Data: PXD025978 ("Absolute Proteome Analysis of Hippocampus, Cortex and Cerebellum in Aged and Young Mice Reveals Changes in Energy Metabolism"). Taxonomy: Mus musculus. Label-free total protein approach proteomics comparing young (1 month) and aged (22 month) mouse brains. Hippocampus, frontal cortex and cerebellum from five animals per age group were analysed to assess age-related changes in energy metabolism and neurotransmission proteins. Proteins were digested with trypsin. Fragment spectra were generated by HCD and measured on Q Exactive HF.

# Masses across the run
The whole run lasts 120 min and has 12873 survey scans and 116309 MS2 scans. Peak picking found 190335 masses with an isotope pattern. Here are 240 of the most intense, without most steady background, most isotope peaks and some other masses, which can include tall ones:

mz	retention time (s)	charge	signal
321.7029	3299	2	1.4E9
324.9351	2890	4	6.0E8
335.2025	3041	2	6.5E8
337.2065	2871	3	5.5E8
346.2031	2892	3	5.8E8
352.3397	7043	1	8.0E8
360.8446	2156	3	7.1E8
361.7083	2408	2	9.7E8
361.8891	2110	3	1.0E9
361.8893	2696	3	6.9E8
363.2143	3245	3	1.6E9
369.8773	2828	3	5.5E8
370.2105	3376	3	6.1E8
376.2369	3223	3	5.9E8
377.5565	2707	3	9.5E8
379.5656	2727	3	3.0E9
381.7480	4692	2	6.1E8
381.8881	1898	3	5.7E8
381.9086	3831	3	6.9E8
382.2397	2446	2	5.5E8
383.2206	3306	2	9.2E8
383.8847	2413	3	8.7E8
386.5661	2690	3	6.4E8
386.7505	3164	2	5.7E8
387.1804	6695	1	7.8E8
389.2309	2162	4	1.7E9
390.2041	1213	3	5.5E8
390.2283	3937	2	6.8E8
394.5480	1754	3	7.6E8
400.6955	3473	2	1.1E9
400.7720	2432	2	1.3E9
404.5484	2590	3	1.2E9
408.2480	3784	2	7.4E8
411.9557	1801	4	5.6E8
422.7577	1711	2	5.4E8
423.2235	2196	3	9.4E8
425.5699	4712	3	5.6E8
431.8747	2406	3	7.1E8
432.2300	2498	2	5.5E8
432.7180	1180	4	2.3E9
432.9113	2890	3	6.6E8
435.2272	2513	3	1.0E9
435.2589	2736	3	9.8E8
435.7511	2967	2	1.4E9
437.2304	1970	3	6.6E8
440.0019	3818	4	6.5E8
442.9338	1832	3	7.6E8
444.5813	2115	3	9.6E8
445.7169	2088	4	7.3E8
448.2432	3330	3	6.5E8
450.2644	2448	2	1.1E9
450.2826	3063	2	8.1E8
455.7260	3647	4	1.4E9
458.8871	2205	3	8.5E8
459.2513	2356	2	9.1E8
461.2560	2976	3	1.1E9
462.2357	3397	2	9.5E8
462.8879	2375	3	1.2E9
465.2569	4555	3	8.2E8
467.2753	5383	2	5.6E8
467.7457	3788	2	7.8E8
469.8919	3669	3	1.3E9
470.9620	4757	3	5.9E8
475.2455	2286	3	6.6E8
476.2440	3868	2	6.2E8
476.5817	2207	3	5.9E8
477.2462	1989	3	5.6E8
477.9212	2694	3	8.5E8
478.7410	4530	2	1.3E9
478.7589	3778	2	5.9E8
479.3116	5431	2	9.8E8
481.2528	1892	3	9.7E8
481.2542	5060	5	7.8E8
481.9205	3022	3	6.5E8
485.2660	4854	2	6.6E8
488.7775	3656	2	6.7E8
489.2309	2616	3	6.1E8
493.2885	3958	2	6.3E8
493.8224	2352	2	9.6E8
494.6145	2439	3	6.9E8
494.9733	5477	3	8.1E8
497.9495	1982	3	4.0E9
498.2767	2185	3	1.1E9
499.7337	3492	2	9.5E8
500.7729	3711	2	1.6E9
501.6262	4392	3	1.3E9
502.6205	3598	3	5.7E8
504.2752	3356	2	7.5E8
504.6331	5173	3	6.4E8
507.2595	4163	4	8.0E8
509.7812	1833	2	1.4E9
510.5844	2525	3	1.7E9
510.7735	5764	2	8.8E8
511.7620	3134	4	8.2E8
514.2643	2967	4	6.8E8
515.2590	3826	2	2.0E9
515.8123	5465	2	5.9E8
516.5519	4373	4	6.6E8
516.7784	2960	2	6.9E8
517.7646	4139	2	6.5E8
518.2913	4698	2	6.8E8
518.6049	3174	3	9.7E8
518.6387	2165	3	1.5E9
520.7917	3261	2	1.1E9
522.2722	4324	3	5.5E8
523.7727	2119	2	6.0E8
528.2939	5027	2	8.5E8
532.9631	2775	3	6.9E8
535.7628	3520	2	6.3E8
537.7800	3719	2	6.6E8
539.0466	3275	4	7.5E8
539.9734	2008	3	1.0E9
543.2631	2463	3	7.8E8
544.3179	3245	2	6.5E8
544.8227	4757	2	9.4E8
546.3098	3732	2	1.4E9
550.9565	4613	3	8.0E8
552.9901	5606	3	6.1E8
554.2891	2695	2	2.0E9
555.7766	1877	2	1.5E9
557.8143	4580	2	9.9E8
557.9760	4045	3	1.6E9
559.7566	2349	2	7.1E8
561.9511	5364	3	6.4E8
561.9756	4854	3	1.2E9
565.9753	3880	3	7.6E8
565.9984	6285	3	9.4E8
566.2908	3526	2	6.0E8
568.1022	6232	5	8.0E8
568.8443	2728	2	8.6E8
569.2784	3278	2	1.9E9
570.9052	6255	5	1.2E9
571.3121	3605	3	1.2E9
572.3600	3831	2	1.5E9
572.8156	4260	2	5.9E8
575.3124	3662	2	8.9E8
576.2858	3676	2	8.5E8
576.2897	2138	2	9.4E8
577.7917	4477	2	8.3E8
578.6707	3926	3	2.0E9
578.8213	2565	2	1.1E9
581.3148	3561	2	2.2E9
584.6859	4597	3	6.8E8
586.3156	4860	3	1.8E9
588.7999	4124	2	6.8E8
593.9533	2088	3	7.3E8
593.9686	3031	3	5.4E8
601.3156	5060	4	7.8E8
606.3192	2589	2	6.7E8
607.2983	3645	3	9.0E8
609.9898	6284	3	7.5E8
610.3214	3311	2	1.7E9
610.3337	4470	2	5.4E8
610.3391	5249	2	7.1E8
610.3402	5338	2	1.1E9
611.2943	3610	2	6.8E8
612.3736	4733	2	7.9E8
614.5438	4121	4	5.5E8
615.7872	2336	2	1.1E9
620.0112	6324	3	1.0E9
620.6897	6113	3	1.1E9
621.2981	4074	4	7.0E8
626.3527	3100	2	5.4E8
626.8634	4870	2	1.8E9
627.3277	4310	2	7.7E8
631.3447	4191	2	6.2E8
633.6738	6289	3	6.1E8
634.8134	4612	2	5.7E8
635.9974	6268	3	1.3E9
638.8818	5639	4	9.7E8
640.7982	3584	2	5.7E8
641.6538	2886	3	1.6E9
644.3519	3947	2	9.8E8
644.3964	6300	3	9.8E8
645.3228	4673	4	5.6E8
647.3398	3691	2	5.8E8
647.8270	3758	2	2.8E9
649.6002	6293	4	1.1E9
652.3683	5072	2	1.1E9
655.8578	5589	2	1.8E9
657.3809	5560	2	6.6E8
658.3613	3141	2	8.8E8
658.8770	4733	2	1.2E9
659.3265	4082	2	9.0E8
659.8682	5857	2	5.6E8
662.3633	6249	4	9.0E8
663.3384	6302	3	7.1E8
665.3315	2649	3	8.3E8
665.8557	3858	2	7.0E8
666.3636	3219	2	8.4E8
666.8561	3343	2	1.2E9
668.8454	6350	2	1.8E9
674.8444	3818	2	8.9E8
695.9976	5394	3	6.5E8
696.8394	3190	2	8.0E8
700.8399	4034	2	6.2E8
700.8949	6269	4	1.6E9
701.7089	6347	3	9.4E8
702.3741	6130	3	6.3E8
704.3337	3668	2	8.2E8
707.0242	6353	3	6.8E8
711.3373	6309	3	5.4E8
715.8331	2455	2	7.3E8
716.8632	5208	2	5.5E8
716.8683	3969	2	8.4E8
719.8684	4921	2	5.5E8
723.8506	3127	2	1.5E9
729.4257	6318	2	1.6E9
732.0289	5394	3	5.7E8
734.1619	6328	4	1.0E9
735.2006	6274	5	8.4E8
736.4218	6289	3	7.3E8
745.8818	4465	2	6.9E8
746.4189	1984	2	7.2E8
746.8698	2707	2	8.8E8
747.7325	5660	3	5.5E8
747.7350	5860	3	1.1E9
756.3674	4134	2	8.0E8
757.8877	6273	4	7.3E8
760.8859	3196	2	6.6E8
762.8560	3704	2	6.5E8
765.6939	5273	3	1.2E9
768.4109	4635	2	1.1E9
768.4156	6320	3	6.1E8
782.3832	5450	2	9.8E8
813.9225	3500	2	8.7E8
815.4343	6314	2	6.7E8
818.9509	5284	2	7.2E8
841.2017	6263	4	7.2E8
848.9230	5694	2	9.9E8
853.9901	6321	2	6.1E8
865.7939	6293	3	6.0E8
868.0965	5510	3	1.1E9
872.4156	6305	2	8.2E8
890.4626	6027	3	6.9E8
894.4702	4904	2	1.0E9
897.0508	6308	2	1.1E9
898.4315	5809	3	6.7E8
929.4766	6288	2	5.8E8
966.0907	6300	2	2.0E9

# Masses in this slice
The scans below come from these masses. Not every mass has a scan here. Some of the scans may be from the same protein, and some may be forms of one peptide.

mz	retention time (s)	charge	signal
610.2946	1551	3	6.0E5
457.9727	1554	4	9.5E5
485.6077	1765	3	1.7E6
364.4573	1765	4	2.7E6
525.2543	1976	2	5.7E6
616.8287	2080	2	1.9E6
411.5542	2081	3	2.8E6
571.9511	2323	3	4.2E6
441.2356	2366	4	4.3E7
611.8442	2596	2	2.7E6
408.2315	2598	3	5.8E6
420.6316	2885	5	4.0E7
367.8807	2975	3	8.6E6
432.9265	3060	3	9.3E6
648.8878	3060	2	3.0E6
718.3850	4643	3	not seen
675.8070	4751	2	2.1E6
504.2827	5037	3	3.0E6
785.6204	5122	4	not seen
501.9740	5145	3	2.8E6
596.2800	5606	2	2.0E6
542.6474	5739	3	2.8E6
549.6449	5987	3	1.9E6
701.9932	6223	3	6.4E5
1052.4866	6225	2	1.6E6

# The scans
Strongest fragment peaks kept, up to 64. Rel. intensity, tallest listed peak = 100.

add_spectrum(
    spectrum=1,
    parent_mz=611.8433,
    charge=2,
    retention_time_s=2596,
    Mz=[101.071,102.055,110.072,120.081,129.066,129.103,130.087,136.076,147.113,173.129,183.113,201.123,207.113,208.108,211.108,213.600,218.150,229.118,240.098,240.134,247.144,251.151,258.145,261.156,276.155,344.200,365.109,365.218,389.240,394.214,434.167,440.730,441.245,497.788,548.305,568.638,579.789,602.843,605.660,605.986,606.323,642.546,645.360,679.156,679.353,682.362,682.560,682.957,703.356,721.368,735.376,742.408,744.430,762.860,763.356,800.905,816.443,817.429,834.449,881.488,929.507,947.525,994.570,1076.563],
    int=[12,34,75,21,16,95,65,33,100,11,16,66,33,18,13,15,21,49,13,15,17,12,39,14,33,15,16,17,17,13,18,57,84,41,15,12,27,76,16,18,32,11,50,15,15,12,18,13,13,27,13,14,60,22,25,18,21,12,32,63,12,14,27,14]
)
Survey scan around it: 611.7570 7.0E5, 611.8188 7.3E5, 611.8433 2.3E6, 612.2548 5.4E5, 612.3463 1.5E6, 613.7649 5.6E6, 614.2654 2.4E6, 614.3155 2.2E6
Peptide call: EVIHNQLLEK
Confidence: 0.99
From: Prefoldin subunit 1 (Pfdn1, Q9CWM4)
Peak annotations: y1 +K 147.11, y2 +E 276.16, y3 +L 389.24, y6 +NQL 744.43, y7 +H 881.49, y7++ 441.25, y8 +I 994.57, y8++ 497.79, b2 +EV 229.12, b6 721.37, b7 +L 834.45, b8 +L 947.53, b9 +E 1076.56, y1-H2O 129.10, y1-NH3 130.09, y2-H2O 258.15, b2-H2O 211.11, b6-H2O 703.36, b7-H2O 816.44, b7-NH3 817.43, a1 102.06, a2 201.12, parent-H2O++ 602.84, IH internal 251.15, Imm-Q 101.07, Imm-H 110.07

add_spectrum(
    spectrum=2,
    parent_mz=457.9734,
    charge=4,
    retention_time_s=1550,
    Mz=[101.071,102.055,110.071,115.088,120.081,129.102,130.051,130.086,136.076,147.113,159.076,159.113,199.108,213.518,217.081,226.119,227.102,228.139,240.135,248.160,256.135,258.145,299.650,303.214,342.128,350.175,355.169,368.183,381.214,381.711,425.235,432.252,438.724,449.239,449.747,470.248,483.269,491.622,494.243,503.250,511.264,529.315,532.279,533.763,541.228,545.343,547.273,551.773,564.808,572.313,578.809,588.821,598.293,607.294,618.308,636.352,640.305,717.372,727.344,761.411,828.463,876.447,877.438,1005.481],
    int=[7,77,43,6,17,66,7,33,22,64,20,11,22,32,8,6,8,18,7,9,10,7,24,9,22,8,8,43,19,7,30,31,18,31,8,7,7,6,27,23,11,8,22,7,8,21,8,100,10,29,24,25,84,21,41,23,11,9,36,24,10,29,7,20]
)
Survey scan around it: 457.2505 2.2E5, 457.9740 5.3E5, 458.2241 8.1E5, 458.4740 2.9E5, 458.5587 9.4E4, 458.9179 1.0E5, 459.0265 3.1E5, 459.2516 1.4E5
Peptide call: SPRAADEPEDSELERK
Confidence: 0.99
From: Serine/threonine-protein kinase LMTK3 (Lmtk3, Q5XJV6)
Peak annotations: y1 +K 147.11, y2 +R 303.21, y3 +E 432.25, y4 +L 545.34, y6 +SE 761.41, y6++ 381.21, y7 +D 876.45, y7++ 438.72, y8 +E 1005.48, y8++ 503.25, y9++ +P 551.77, y9+++ 368.18, b5 483.27, b6 +D 598.29, b6++ 299.65, b7 +E 727.34, y1-H2O 129.10, y1-NH3 130.09, y8-H2O++ 494.24, y10-H2O++ 607.29, b7-H2O++ 355.17, EP-CO internal 199.11, SE internal 217.08, EP internal 227.10, DEP internal 342.13, PRAAD internal 511.26, PRAADE internal 640.31, Imm-E 102.06

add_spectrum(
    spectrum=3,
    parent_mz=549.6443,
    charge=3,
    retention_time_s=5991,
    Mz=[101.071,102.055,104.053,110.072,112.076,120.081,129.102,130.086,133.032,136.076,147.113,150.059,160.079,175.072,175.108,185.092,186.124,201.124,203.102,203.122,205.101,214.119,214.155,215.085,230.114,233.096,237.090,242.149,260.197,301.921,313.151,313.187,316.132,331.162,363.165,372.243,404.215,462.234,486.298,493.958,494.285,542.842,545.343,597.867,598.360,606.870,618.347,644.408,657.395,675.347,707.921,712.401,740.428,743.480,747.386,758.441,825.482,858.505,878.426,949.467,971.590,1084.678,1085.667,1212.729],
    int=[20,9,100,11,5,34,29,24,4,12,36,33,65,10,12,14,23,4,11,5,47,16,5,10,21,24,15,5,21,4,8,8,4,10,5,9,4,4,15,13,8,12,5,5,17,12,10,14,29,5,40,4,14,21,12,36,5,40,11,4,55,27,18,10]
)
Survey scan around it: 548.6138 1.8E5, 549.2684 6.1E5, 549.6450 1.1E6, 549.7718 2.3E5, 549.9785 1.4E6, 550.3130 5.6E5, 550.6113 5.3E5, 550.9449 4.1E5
Peptide call: MTTTQILDVVRELK
Confidence: 0.99
From: Protein zyg-11 homolog B (Zyg11b, Q3UFS0)
Peak annotations: y1 +K 147.11, y2 +L 260.20, y4 +RE 545.34, y5 +V 644.41, y6 +V 743.48, y6++ 372.24, y7 +D 858.51, y8 +L 971.59, y8++ 486.30, y9 +I 1084.68, y9++ 542.84, y10 +Q 1212.73, y10++ 606.87, y11++ +T 657.40, y12++ +T 707.92, y13++ +T 758.44, b2 +MT 233.10, y1-H2O 129.10, y1-NH3 130.09, y10-H2O++ 597.87, y10-NH3++ 598.36, b2-H2O 215.09, b3-H2O 316.13, a2 205.10, TT-CO internal 175.11, TT-H2O internal 185.09, TT internal 203.10, QI-CO internal 214.16, TQ internal 230.11, QI internal 242.15, TTQ-H2O internal 313.15, TTQ internal 331.16, Imm-Q 101.07, Imm-E 102.06, Imm-M 104.05

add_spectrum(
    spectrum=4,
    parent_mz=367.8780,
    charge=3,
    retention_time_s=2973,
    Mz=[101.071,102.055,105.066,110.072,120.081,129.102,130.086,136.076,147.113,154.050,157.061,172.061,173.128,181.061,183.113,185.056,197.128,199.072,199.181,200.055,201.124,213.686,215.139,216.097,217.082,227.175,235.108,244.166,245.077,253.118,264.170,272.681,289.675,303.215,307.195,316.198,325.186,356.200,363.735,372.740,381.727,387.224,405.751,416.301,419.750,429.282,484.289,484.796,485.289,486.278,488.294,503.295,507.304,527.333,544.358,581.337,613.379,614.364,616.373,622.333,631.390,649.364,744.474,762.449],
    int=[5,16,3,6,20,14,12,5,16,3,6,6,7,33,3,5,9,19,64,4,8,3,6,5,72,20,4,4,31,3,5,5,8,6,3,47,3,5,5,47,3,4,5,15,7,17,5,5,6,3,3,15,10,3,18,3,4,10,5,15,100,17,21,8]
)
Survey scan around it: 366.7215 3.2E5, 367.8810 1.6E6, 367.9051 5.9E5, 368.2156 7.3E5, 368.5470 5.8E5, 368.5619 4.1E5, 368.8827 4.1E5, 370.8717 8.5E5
Peptide call: DELLSQIRK
Confidence: 0.90
From: Leucine-rich repeat flightless-interacting protein 2 (Lrrfip2, Q91WK0)
Peak annotations: y1 +K 147.11, y2 +R 303.22, y3 +I 416.30, y4 +Q 544.36, y4++ 272.68, y5 +S 631.39, y5++ 316.20, y6 +L 744.47, y6++ 372.74, y7++ +L 429.28, b2 +DE 245.08, y1-H2O 129.10, y1-NH3 130.09, y4-NH3 527.33, y4-NH3++ 264.17, y5-H2O 613.38, y5-NH3 614.36, y5-H2O++ 307.20, y6-H2O++ 363.74, y8-H2O++ 484.80, y8-NH3++ 485.29, a2 217.08, LS-CO internal 173.13, LS-H2O internal 183.11, LL-CO internal 199.18, LS internal 201.12, SQ internal 216.10, LL internal 227.18, Imm-Q 101.07, Imm-E 102.06

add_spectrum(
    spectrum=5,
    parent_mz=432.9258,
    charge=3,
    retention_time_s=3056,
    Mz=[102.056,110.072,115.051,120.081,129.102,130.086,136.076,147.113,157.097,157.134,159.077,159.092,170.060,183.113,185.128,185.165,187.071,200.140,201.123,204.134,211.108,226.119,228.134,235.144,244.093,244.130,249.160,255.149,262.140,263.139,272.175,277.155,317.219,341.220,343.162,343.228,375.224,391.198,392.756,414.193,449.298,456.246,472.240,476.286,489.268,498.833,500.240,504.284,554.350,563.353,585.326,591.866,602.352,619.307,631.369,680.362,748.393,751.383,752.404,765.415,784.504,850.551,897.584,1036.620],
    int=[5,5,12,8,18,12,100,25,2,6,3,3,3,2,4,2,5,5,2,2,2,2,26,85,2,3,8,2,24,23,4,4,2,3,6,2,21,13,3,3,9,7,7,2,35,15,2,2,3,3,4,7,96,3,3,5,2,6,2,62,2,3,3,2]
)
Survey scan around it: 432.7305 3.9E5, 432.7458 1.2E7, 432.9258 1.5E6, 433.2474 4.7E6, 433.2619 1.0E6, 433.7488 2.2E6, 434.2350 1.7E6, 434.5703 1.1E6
Peptide call: GGGEVIVRVSPVK
Confidence: 0.90
From: RNA 3'-terminal phosphate cyclase (RtcA, Q9D7H3)
Peak annotations: y1 +K 147.11, y7 784.50, y7++ 392.76, y8 +I 897.58, y8++ 449.30, y9++ +V 498.83, y10++ +E 563.35, y11++ +G 591.87, b2 +GG 115.05, y1-H2O 129.10, y1-NH3 130.09, y10-H2O++ 554.35, Imm-E 102.06

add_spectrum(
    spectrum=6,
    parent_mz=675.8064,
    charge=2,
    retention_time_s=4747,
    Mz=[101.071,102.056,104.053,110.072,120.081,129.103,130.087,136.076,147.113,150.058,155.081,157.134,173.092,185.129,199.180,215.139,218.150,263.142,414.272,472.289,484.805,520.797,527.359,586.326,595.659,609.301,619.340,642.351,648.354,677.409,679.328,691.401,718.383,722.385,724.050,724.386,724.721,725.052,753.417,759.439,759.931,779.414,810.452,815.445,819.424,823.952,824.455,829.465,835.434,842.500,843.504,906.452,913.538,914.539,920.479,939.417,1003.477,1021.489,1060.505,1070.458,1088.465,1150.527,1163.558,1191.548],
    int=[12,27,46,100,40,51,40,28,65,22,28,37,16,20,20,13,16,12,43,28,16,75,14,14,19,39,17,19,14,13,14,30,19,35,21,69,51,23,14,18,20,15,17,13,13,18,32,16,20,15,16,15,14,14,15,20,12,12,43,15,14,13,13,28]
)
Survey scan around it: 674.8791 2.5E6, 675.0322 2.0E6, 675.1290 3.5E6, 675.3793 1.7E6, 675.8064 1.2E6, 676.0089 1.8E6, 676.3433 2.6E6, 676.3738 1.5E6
Peptide call: EAEDNIREMLM
Confidence: 0.90
From: Prefoldin subunit 1 (Pfdn1, Q9CWM4)
Peak annotations: y1 +M 150.06, y2 +L 263.14, y5 +REM 679.33, y7 +NI 906.45, y8 +D 1021.49, y9 +E 1150.53, b9 1088.47, y8-H2O 1003.48, b8-H2O 939.42, b9-H2O 1070.46, a1 102.06, a2 173.09, Imm-M 104.05

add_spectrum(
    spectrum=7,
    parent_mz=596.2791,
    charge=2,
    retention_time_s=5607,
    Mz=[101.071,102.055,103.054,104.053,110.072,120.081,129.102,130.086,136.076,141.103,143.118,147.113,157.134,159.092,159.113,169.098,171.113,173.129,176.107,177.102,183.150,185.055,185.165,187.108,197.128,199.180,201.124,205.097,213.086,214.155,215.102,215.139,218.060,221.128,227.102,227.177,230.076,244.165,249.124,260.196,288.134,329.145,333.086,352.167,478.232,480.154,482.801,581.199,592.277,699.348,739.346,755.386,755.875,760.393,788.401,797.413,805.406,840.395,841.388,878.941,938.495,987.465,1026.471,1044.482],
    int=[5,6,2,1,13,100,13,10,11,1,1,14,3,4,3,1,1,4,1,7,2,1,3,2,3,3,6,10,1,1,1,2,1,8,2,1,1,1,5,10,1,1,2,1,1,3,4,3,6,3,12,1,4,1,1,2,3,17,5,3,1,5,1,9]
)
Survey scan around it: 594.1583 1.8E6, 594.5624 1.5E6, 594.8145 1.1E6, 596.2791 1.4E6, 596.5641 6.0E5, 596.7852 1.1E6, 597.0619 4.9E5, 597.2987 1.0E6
Peptide call: FGFTFNCDIK
Confidence: 0.99
From: RNA 3'-terminal phosphate cyclase (RtcA, Q9D7H3)
Peak annotations: y1 +K 147.11, y2 +I 260.20, y4 +CD 478.23, y5 +N 592.28, y6 +F 739.35, y7 +T 840.40, y8 +F 987.47, y9 +G 1044.48, b2 +FG 205.10, b3 +F 352.17, y1-H2O 129.10, y1-NH3 130.09, y9-H2O 1026.47, a2 177.10, NC internal 218.06, FT-CO internal 221.13, FT internal 249.12, NCD internal 333.09, FNCD internal 480.15, Imm-F 120.08

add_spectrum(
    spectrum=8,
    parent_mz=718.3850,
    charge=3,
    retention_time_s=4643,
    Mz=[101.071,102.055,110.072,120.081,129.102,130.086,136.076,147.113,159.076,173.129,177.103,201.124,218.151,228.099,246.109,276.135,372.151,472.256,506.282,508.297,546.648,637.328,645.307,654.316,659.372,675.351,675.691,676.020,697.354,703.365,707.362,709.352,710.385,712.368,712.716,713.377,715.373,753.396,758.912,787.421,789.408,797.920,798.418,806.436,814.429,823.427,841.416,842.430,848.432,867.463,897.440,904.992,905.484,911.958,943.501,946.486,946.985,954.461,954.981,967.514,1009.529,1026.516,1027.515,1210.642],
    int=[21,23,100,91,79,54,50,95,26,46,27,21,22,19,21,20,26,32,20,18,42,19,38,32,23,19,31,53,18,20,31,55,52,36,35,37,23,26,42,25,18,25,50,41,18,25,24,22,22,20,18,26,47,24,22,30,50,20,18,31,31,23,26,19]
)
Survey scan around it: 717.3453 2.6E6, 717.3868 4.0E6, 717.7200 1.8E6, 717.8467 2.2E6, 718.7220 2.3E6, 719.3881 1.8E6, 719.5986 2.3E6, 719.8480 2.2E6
Peptide call: TGSVTLHTQTAIHFAEQLAK
Confidence: 0.99
From: RNA 3'-terminal phosphate cyclase (RtcA, Q9D7H3)
Peak annotations: y1 +K 147.11, y2 +A 218.15, y6 659.37, y7 +F 806.44, y8 +H 943.50, y8++ 472.26, y14++ 797.92, y16++ +TL 904.99, b2 +TG 159.08, b3 +S 246.11, b10 1026.52, b12 +AI 1210.64, b17++ 911.96, y1-H2O 129.10, y1-NH3 130.09, y2-NH3 201.12, y7-NH3 789.41, b3-H2O 228.10, parent-NH3+++ 712.72, Imm-Q 101.07, Imm-E 102.06, Imm-H 110.07, Imm-F 120.08, b10 M+1 1027.52

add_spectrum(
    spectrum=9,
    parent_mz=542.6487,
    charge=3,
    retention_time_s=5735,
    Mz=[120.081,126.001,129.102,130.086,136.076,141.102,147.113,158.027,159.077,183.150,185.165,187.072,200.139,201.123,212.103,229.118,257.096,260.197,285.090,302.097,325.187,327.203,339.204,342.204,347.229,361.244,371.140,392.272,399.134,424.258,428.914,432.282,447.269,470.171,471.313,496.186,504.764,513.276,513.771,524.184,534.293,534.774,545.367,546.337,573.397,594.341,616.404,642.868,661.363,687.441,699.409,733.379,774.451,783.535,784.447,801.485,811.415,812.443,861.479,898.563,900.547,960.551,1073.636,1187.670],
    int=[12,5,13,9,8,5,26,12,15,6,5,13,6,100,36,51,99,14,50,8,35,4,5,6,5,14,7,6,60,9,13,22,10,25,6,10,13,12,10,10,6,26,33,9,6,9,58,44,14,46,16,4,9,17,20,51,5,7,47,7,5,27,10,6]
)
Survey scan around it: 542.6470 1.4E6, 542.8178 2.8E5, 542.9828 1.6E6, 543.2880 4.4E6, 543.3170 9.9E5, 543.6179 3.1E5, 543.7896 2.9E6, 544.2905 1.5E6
Peptide call: DILPNLVSLDVSGRK
Confidence: 0.99
From: Protein zyg-11 homolog B (Zyg11b, Q3UFS0)
Peak annotations: y1 +K 147.11, y4 +SGR 447.27, y5 +V 546.34, y6 +D 661.36, y7 +L 774.45, y8 +S 861.48, y9 +V 960.55, y10 +L 1073.64, y11 +N 1187.67, y11++ 594.34, y12++ +P 642.87, y12+++ 428.91, y13++ +L 699.41, b2 +DI 229.12, b3 +L 342.20, y1-H2O 129.10, y1-NH3 130.09, a2 201.12, LPN internal 325.19, NLV internal 327.20, PNLV internal 424.26

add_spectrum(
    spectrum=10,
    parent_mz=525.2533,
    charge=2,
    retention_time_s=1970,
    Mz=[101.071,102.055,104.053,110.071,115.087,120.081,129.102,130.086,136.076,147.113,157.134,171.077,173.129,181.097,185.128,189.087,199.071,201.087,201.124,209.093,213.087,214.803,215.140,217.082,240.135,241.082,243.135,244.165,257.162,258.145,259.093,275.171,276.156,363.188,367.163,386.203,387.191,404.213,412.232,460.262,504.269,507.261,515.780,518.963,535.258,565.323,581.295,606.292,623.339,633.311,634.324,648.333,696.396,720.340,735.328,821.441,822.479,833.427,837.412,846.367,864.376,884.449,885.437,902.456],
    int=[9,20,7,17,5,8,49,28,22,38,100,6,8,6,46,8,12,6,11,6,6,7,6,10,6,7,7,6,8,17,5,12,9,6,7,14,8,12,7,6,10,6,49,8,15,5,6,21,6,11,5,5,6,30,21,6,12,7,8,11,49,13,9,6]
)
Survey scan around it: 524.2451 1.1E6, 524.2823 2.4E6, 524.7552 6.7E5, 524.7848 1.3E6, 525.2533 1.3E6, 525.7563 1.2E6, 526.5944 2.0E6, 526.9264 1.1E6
Peptide call: ESLSEVEEK
Confidence: 0.98
From: Leucine-rich repeat flightless-interacting protein 2 (Lrrfip2, Q91WK0)
Peak annotations: y1 +K 147.11, y2 +E 276.16, y4 +VE 504.27, y5 +E 633.31, y6 +S 720.34, y7 +L 833.43, b2 +ES 217.08, y1-H2O 129.10, y1-NH3 130.09, y2-H2O 258.15, y3-H2O 387.19, y8-H2O 902.46, b2-H2O 199.07, a1 102.06, a2 189.09
Probably mixed in: ALEEAMEQK [z=2] - b2 185.13, y2 275.17, y3 404.21, y4 535.26, y5 606.29, y7 864.38

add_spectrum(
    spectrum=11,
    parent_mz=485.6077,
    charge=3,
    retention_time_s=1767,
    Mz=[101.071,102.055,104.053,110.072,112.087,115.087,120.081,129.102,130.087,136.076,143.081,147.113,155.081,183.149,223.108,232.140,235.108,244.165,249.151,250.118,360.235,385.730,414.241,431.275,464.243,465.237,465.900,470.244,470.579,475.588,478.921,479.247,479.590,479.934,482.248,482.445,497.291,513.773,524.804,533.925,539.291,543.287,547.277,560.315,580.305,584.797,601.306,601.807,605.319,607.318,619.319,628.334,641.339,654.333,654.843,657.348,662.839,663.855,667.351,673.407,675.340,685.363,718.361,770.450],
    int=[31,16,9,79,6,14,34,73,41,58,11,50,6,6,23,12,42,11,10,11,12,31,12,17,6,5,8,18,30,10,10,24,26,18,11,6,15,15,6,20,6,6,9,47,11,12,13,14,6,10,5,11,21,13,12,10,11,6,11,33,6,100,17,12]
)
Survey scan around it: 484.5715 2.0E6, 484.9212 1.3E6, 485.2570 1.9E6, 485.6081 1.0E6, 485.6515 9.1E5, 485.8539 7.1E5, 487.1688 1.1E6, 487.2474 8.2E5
Peptide call: ELRASAGPLEQRK
Confidence: 0.99
From: Serine/threonine-protein kinase LMTK3 (Lmtk3, Q5XJV6)
Peak annotations: y1 +K 147.11, y3 +QR 431.28, y4 +E 560.32, y5 +L 673.41, y6 +P 770.45, y6++ 385.73, y7++ +G 414.24, b6 628.33, b7 +G 685.36, y1-H2O 129.10, y1-NH3 130.09, y4-NH3 543.29, b5-H2O 539.29, b7-H2O 667.35, a1 102.06, parent-NH3+++ 479.93, Imm-Q 101.07, Imm-R-NH3 112.09

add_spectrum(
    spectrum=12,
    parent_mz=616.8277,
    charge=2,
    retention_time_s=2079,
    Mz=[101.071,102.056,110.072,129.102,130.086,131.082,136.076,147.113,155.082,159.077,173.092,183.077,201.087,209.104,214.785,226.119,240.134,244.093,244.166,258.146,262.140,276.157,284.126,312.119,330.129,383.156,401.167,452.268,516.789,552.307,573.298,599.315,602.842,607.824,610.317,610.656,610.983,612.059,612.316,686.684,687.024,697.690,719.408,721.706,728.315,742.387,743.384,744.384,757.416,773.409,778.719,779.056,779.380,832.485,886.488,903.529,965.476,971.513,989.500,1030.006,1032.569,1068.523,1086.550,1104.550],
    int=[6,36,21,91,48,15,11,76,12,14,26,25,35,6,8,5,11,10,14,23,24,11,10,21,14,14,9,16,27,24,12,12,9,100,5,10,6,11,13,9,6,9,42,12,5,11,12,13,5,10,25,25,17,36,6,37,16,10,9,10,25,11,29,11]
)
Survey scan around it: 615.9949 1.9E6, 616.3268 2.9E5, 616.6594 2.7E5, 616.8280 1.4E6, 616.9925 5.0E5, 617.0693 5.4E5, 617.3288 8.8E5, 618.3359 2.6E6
Peptide call: EAEALSRTLDK
Confidence: 0.99
From: Isoform 2 of Partner of Y14 and mago (Pym1, Q8CHP5-2) (or a close relative)
Peak annotations: y1 +K 147.11, y2 +D 262.14, y6 719.41, y7 +L 832.49, y8 +A 903.53, y8++ 452.27, y9 +E 1032.57, y9++ 516.79, y10++ +A 552.31, b2 +EA 201.09, b3 +E 330.13, b4 +A 401.17, b9 971.51, b10 +D 1086.55, y1-H2O 129.10, y1-NH3 130.09, b2-H2O 183.08, b3-H2O 312.12, b4-H2O 383.16, a1 102.06, a2 173.09, parent-H2O++ 607.82

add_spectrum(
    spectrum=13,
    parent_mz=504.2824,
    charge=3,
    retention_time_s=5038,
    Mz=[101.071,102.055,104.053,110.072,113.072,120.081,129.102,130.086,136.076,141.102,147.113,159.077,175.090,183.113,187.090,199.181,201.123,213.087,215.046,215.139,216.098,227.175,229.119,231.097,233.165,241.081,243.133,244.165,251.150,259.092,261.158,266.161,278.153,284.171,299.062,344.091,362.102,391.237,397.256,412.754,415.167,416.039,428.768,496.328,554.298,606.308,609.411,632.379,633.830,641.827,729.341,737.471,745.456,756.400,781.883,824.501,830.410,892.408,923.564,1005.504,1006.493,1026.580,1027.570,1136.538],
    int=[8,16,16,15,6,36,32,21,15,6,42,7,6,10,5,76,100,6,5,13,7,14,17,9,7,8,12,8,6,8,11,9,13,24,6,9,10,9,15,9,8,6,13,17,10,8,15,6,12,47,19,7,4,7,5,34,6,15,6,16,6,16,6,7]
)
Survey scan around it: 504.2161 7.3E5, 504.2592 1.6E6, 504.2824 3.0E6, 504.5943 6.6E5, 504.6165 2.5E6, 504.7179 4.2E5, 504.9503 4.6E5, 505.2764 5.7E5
Peptide call: LIEECVSQIVLHK
Confidence: 0.99
From: Protein diaphanous homolog 1 (Diaph1, O08808)
Peak annotations: y1 +K 147.11, y2 +H 284.17, y3 +L 397.26, y4 +V 496.33, y5 +I 609.41, y6 +Q 737.47, y7 +S 824.50, y7++ 412.75, y8 +V 923.56, y9 +C 1026.58, b2 +LI 227.18, y1-H2O 129.10, y1-NH3 130.09, y2-H2O 266.16, y11-H2O++ 633.83, a2 199.18, EEC-H2O internal 344.09, EEC internal 362.10, Imm-Q 101.07, Imm-E 102.06, Imm-H 110.07

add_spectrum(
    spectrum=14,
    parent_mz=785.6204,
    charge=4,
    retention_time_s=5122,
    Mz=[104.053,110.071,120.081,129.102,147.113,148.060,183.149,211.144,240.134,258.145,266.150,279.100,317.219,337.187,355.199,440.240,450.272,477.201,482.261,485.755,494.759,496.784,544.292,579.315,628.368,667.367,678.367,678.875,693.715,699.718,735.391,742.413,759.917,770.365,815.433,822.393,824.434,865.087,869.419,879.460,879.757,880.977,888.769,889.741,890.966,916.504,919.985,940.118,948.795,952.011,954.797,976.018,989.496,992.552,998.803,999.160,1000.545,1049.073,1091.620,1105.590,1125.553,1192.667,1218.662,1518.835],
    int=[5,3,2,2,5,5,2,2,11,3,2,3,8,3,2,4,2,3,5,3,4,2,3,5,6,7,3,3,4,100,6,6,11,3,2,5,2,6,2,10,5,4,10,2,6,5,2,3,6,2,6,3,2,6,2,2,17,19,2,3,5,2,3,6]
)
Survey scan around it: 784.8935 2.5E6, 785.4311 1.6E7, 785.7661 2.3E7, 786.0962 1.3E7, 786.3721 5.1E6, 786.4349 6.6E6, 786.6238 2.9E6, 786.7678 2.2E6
Peptide call: unidentified
Some peaks fit a peptide that may have been co-isolated: GSLPPAALEPQTTVIHNPVDGIK [z=3] - y1 147.11, b3 258.15, y3 317.22, b4 355.20, y6 628.37, y7 742.41, y9 992.55, y10 1091.62, y11 1192.67, y14 1518.84

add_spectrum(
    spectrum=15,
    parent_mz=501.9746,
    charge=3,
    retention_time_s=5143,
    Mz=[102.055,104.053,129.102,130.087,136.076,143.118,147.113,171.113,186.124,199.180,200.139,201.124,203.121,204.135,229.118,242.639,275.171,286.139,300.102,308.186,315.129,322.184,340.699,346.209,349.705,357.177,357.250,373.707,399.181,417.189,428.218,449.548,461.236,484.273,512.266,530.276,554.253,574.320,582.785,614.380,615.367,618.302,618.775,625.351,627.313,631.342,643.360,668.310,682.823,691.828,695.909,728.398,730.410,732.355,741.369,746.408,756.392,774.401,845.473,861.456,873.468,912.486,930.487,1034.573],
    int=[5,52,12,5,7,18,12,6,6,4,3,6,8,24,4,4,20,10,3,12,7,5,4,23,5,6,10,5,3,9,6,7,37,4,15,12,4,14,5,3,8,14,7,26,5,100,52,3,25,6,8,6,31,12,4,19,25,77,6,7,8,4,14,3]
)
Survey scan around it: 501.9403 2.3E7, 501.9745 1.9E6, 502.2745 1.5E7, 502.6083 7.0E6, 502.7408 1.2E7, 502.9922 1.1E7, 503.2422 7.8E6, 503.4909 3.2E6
Peptide call: IYGRAFVAGVLPLK
Confidence: 0.90
From: RNA 3'-terminal phosphate cyclase (RtcA, Q9D7H3)
Peak annotations: y1 +K 147.11, y3 +PL 357.25, y12++ 614.38, y13++ +Y 695.91, b10 1034.57, y1-H2O 129.10, y1-NH3 130.09, b8-NH3 861.46, Imm-Y 136.08
Probably mixed in: EMRILMVGLDAAGK [z=3] - y2 204.14, y3 275.17, y4 346.21, b3 417.19, y5 461.24, b4 530.28, y6 574.32, y7 631.34, b5 643.36, y8 730.41, b6 774.40, b7 873.47, b8 930.49

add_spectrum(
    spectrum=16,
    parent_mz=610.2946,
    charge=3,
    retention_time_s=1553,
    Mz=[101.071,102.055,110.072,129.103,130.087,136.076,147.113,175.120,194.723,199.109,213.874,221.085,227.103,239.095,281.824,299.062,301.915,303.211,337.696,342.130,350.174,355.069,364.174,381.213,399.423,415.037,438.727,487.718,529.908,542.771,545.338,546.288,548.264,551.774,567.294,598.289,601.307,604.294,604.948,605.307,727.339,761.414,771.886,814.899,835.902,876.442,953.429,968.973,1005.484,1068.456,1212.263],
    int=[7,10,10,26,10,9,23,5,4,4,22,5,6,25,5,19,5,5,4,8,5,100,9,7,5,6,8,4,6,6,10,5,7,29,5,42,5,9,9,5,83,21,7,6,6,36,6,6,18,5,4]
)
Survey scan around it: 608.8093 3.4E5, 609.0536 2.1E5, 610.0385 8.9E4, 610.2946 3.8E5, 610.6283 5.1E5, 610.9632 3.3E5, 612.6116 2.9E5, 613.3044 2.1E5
Same neutral mass as scan 2, in a different charge state and at about the same time. Shared peaks include scan 2's y2, y4, y6, y6++, y7, y7++, y8 and y9++.
Peptide call: SPRAADEPEDSELERK
Confidence: 0.99
From: Serine/threonine-protein kinase LMTK3 (Lmtk3, Q5XJV6)
Peak annotations: y1 +K 147.11, y2 +R 303.21, y4 +LE 545.34, y5++ +E 337.70, y6 +S 761.41, y6++ 381.21, y7 +D 876.44, y7++ 438.73, y8 +E 1005.48, y9++ +P 551.77, b6 598.29, b7 +E 727.34, b7++ 364.17, b9 +PE 953.43, b10 +D 1068.46, y1-H2O 129.10, y1-NH3 130.09, y9-H2O++ 542.77, parent-H2O+++ 604.29, EP-CO internal 199.11, EP internal 227.10, DEP internal 342.13, Imm-E 102.06

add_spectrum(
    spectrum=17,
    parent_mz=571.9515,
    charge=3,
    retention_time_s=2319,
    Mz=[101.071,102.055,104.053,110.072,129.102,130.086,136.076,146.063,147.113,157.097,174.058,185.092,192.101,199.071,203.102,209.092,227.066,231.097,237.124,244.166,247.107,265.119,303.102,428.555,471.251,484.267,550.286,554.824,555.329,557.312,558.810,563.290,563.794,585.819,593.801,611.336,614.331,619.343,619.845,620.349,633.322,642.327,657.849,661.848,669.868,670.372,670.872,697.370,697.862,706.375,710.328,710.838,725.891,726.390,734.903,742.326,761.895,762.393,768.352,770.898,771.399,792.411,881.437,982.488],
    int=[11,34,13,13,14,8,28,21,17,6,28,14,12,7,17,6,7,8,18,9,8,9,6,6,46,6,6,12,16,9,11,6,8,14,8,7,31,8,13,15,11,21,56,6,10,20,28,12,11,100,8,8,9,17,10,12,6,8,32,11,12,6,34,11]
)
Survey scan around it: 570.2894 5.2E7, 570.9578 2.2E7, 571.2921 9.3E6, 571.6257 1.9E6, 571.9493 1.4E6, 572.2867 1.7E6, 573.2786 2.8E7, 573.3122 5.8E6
Peptide call: [Acetyl]-MEPSGGGLGPGRGTRDK
Confidence: 0.90
From: Protein diaphanous homolog 1 (Diaph1, O08808)
Peak annotations: y1 +K 147.11, y11++ 557.31, y12++ +G 585.82, y13++ +G 614.33, y14++ +S 657.85, y15++ +P 706.38, y15+++ 471.25, y16++ +E 770.90, b1 +[Acetyl]-M 174.06, b2 +E 303.10, y1-H2O 129.10, y1-NH3 130.09, y15-H2O++ 697.37, y15-NH3++ 697.86, y16-H2O++ 761.90, y16-NH3++ 762.39, a1 146.06, Imm-E 102.06, Imm-M 104.05, y16++ M+1 771.40

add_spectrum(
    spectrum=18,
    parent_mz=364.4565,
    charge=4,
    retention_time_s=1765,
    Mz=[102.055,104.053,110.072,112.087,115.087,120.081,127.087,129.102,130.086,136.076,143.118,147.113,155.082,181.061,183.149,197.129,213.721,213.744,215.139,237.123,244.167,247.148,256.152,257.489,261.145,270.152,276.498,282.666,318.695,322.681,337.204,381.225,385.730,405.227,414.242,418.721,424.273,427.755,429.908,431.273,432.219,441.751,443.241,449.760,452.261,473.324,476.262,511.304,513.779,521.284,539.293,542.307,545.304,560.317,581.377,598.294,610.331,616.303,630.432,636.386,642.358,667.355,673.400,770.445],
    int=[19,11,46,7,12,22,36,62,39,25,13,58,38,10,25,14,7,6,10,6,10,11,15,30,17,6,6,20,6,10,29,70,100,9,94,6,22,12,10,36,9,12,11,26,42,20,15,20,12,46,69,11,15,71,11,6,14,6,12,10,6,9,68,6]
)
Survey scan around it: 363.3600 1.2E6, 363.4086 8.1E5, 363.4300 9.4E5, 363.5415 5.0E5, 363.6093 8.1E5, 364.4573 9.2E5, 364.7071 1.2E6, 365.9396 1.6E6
The same neutral mass as scan 11, in a different charge state and at about the same time. The peaks in common include that scan's y1, y3, y4, y5, y6++ and y7++.
Peptide call: ELRASAGPLEQRK
Confidence: 0.99
From: Serine/threonine-protein kinase LMTK3 (Lmtk3, Q5XJV6)
Peak annotations: y1 +K 147.11, y3 +QR 431.27, y4 +E 560.32, y5 +L 673.40, y5++ 337.20, y6++ +P 385.73, y6+++ 257.49, y7++ +G 414.24, y7+++ 276.50, y8++ +A 449.76, y1-H2O 129.10, y1-NH3 130.09, y4-H2O 542.31, b3-H2O 381.23, b4-H2O 452.26, b5-H2O 539.29, b5-H2O++ 270.15, b6-H2O 610.33, b7-H2O 667.36, a1 102.06, a2 215.14, GP-CO internal 127.09, GP internal 155.08, Imm-R-NH3 112.09

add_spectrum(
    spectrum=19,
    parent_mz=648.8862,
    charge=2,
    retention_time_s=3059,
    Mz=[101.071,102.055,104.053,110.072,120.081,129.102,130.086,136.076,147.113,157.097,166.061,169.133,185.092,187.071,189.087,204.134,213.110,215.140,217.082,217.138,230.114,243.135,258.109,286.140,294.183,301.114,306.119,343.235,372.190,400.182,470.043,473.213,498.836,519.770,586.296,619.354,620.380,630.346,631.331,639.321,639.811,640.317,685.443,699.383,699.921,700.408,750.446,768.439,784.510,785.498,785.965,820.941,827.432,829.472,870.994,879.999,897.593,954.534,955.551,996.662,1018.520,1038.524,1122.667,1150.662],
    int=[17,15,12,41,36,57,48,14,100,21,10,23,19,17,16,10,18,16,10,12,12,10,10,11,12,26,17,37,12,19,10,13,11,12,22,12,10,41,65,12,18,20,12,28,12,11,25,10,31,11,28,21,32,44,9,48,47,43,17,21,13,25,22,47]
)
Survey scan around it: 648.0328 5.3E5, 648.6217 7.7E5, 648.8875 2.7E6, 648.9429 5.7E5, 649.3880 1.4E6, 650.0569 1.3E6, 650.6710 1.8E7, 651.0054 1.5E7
Same neutral mass as scan 5, at another charge and at about the same time. Recurring here: scan 5's y1, y7, y8 and y9++.
Peptide call: GGGEVIVRVSPVK
Confidence: 0.99
From: RNA 3'-terminal phosphate cyclase (RtcA, Q9D7H3)
Peak annotations: y1 +K 147.11, y3 +PV 343.24, y6 +RVS 685.44, y7 +V 784.51, y8 +I 897.59, y9 +V 996.66, y9++ 498.84, y12++ +GGE 620.38, b4 301.11, b5 +V 400.18, b8 +IVR 768.44, b10 +VS 954.53, b12 +PV 1150.66, y1-H2O 129.10, y1-NH3 130.09, a5 372.19, a12 1122.67, GEV internal 286.14, Imm-E 102.06

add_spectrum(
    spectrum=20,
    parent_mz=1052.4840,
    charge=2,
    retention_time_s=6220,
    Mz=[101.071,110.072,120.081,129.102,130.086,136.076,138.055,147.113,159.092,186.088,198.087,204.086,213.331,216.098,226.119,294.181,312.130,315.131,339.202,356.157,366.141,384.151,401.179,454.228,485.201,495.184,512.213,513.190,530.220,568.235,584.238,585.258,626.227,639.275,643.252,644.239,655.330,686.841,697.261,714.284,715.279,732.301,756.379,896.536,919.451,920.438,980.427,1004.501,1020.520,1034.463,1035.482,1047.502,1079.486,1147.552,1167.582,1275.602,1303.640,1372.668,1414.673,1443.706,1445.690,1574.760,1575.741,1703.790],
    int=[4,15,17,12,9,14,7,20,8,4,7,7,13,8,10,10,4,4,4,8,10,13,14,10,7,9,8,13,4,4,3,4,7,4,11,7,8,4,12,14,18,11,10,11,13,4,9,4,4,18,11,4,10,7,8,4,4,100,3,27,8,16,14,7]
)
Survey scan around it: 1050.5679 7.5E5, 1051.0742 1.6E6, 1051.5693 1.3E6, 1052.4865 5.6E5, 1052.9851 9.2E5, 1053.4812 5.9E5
Peptide call: GGTNAEMAPQIDYTMMVFK
Confidence: 0.99
From: RNA 3'-terminal phosphate cyclase (RtcA, Q9D7H3)
Peak annotations: y1 +K 147.11, y2 +F 294.18, y5 +MMV 655.33, y6 +T 756.38, y7 +Y 919.45, y8 +D 1034.46, y9 +I 1147.55, y10 +Q 1275.60, y11 +P 1372.67, y11++ 686.84, y12 +A 1443.71, y13 +M 1574.76, y14 +E 1703.79, b3 +GGT 216.10, b5 +NA 401.18, b6 +E 530.22, b8 +MA 732.30, y1-H2O 129.10, y1-NH3 130.09, b3-H2O 198.09, b4-H2O 312.13, b5-NH3 384.15, b6-H2O 512.21, b6-NH3 513.19, b7-H2O 643.25, b7-NH3 644.24, b8-H2O 714.28, b8-NH3 715.28, NA internal 186.09, PQ internal 226.12, NAE internal 315.13, PQI internal 339.20, PQID internal 454.23, Imm-Q 101.07, Imm-F 120.08, Imm-Y 136.08

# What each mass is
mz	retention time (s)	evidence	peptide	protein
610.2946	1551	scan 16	SPRAADEPEDSELERK	Lmtk3
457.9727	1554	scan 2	SPRAADEPEDSELERK	Lmtk3
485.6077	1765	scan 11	ELRASAGPLEQRK	Lmtk3
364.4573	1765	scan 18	ELRASAGPLEQRK	Lmtk3
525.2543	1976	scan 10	ESLSEVEEK	Lrrfip2
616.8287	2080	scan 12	EAEALSRTLDK	Pym1 (or a close relative)
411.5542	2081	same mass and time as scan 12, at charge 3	EAEALSRTLDK	Pym1 (or a close relative)
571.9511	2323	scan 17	[Acetyl]-MEPSGGGLGPGRGTRDK	Diaph1
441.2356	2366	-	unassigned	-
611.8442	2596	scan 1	EVIHNQLLEK	Pfdn1
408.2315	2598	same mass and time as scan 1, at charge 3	EVIHNQLLEK	Pfdn1
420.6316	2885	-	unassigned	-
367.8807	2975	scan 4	DELLSQIRK	Lrrfip2
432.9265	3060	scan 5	GGGEVIVRVSPVK	RtcA
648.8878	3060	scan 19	GGGEVIVRVSPVK	RtcA
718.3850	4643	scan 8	TGSVTLHTQTAIHFAEQLAK	RtcA
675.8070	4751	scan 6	EAEDNIREMLM	Pfdn1
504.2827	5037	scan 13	LIEECVSQIVLHK	Diaph1
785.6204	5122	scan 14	unassigned	-
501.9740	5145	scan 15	IYGRAFVAGVLPLK	RtcA
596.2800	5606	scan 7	FGFTFNCDIK	RtcA
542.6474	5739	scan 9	DILPNLVSLDVSGRK	Zyg11b
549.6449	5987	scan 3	MTTTQILDVVRELK	Zyg11b
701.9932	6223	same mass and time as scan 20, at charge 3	GGTNAEMAPQIDYTMMVFK	RtcA
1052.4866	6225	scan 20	GGTNAEMAPQIDYTMMVFK	RtcA

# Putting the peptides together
- Scans 1 and 6: 2 peptides of Prefoldin subunit 1 (Pfdn1, Q9CWM4). These scans cover residues 74-83 and 107-117 of its 122 residues.
- Scans 2, 11, 16 and 18: 2 peptides of Serine/threonine-protein kinase LMTK3 (Lmtk3, Q5XJV6). These scans cover residues 165-177 and 1296-1311 of its 1424 residues.
- Scans 3 and 9: 2 peptides of Protein zyg-11 homolog B (Zyg11b, Q3UFS0). These scans cover residues 224-237 and 263-277 of its 744 residues.
- Scans 4 and 10: 2 peptides of Leucine-rich repeat flightless-interacting protein 2 (Lrrfip2, Q91WK0). These scans cover residues 129-137 and 272-280 of its 415 residues.
- Scans 5, 7, 8, 15, 19 and 20: 5 peptides of RNA 3'-terminal phosphate cyclase (RtcA, Q9D7H3). These scans cover residues 123-141, 147-156, 164-176, 192-205 and 314-333 of its 366 residues.
- Scans 13 and 17: 2 peptides of Protein diaphanous homolog 1 (Diaph1, O08808). These scans cover residues 1-17 and 424-436 of its 1255 residues.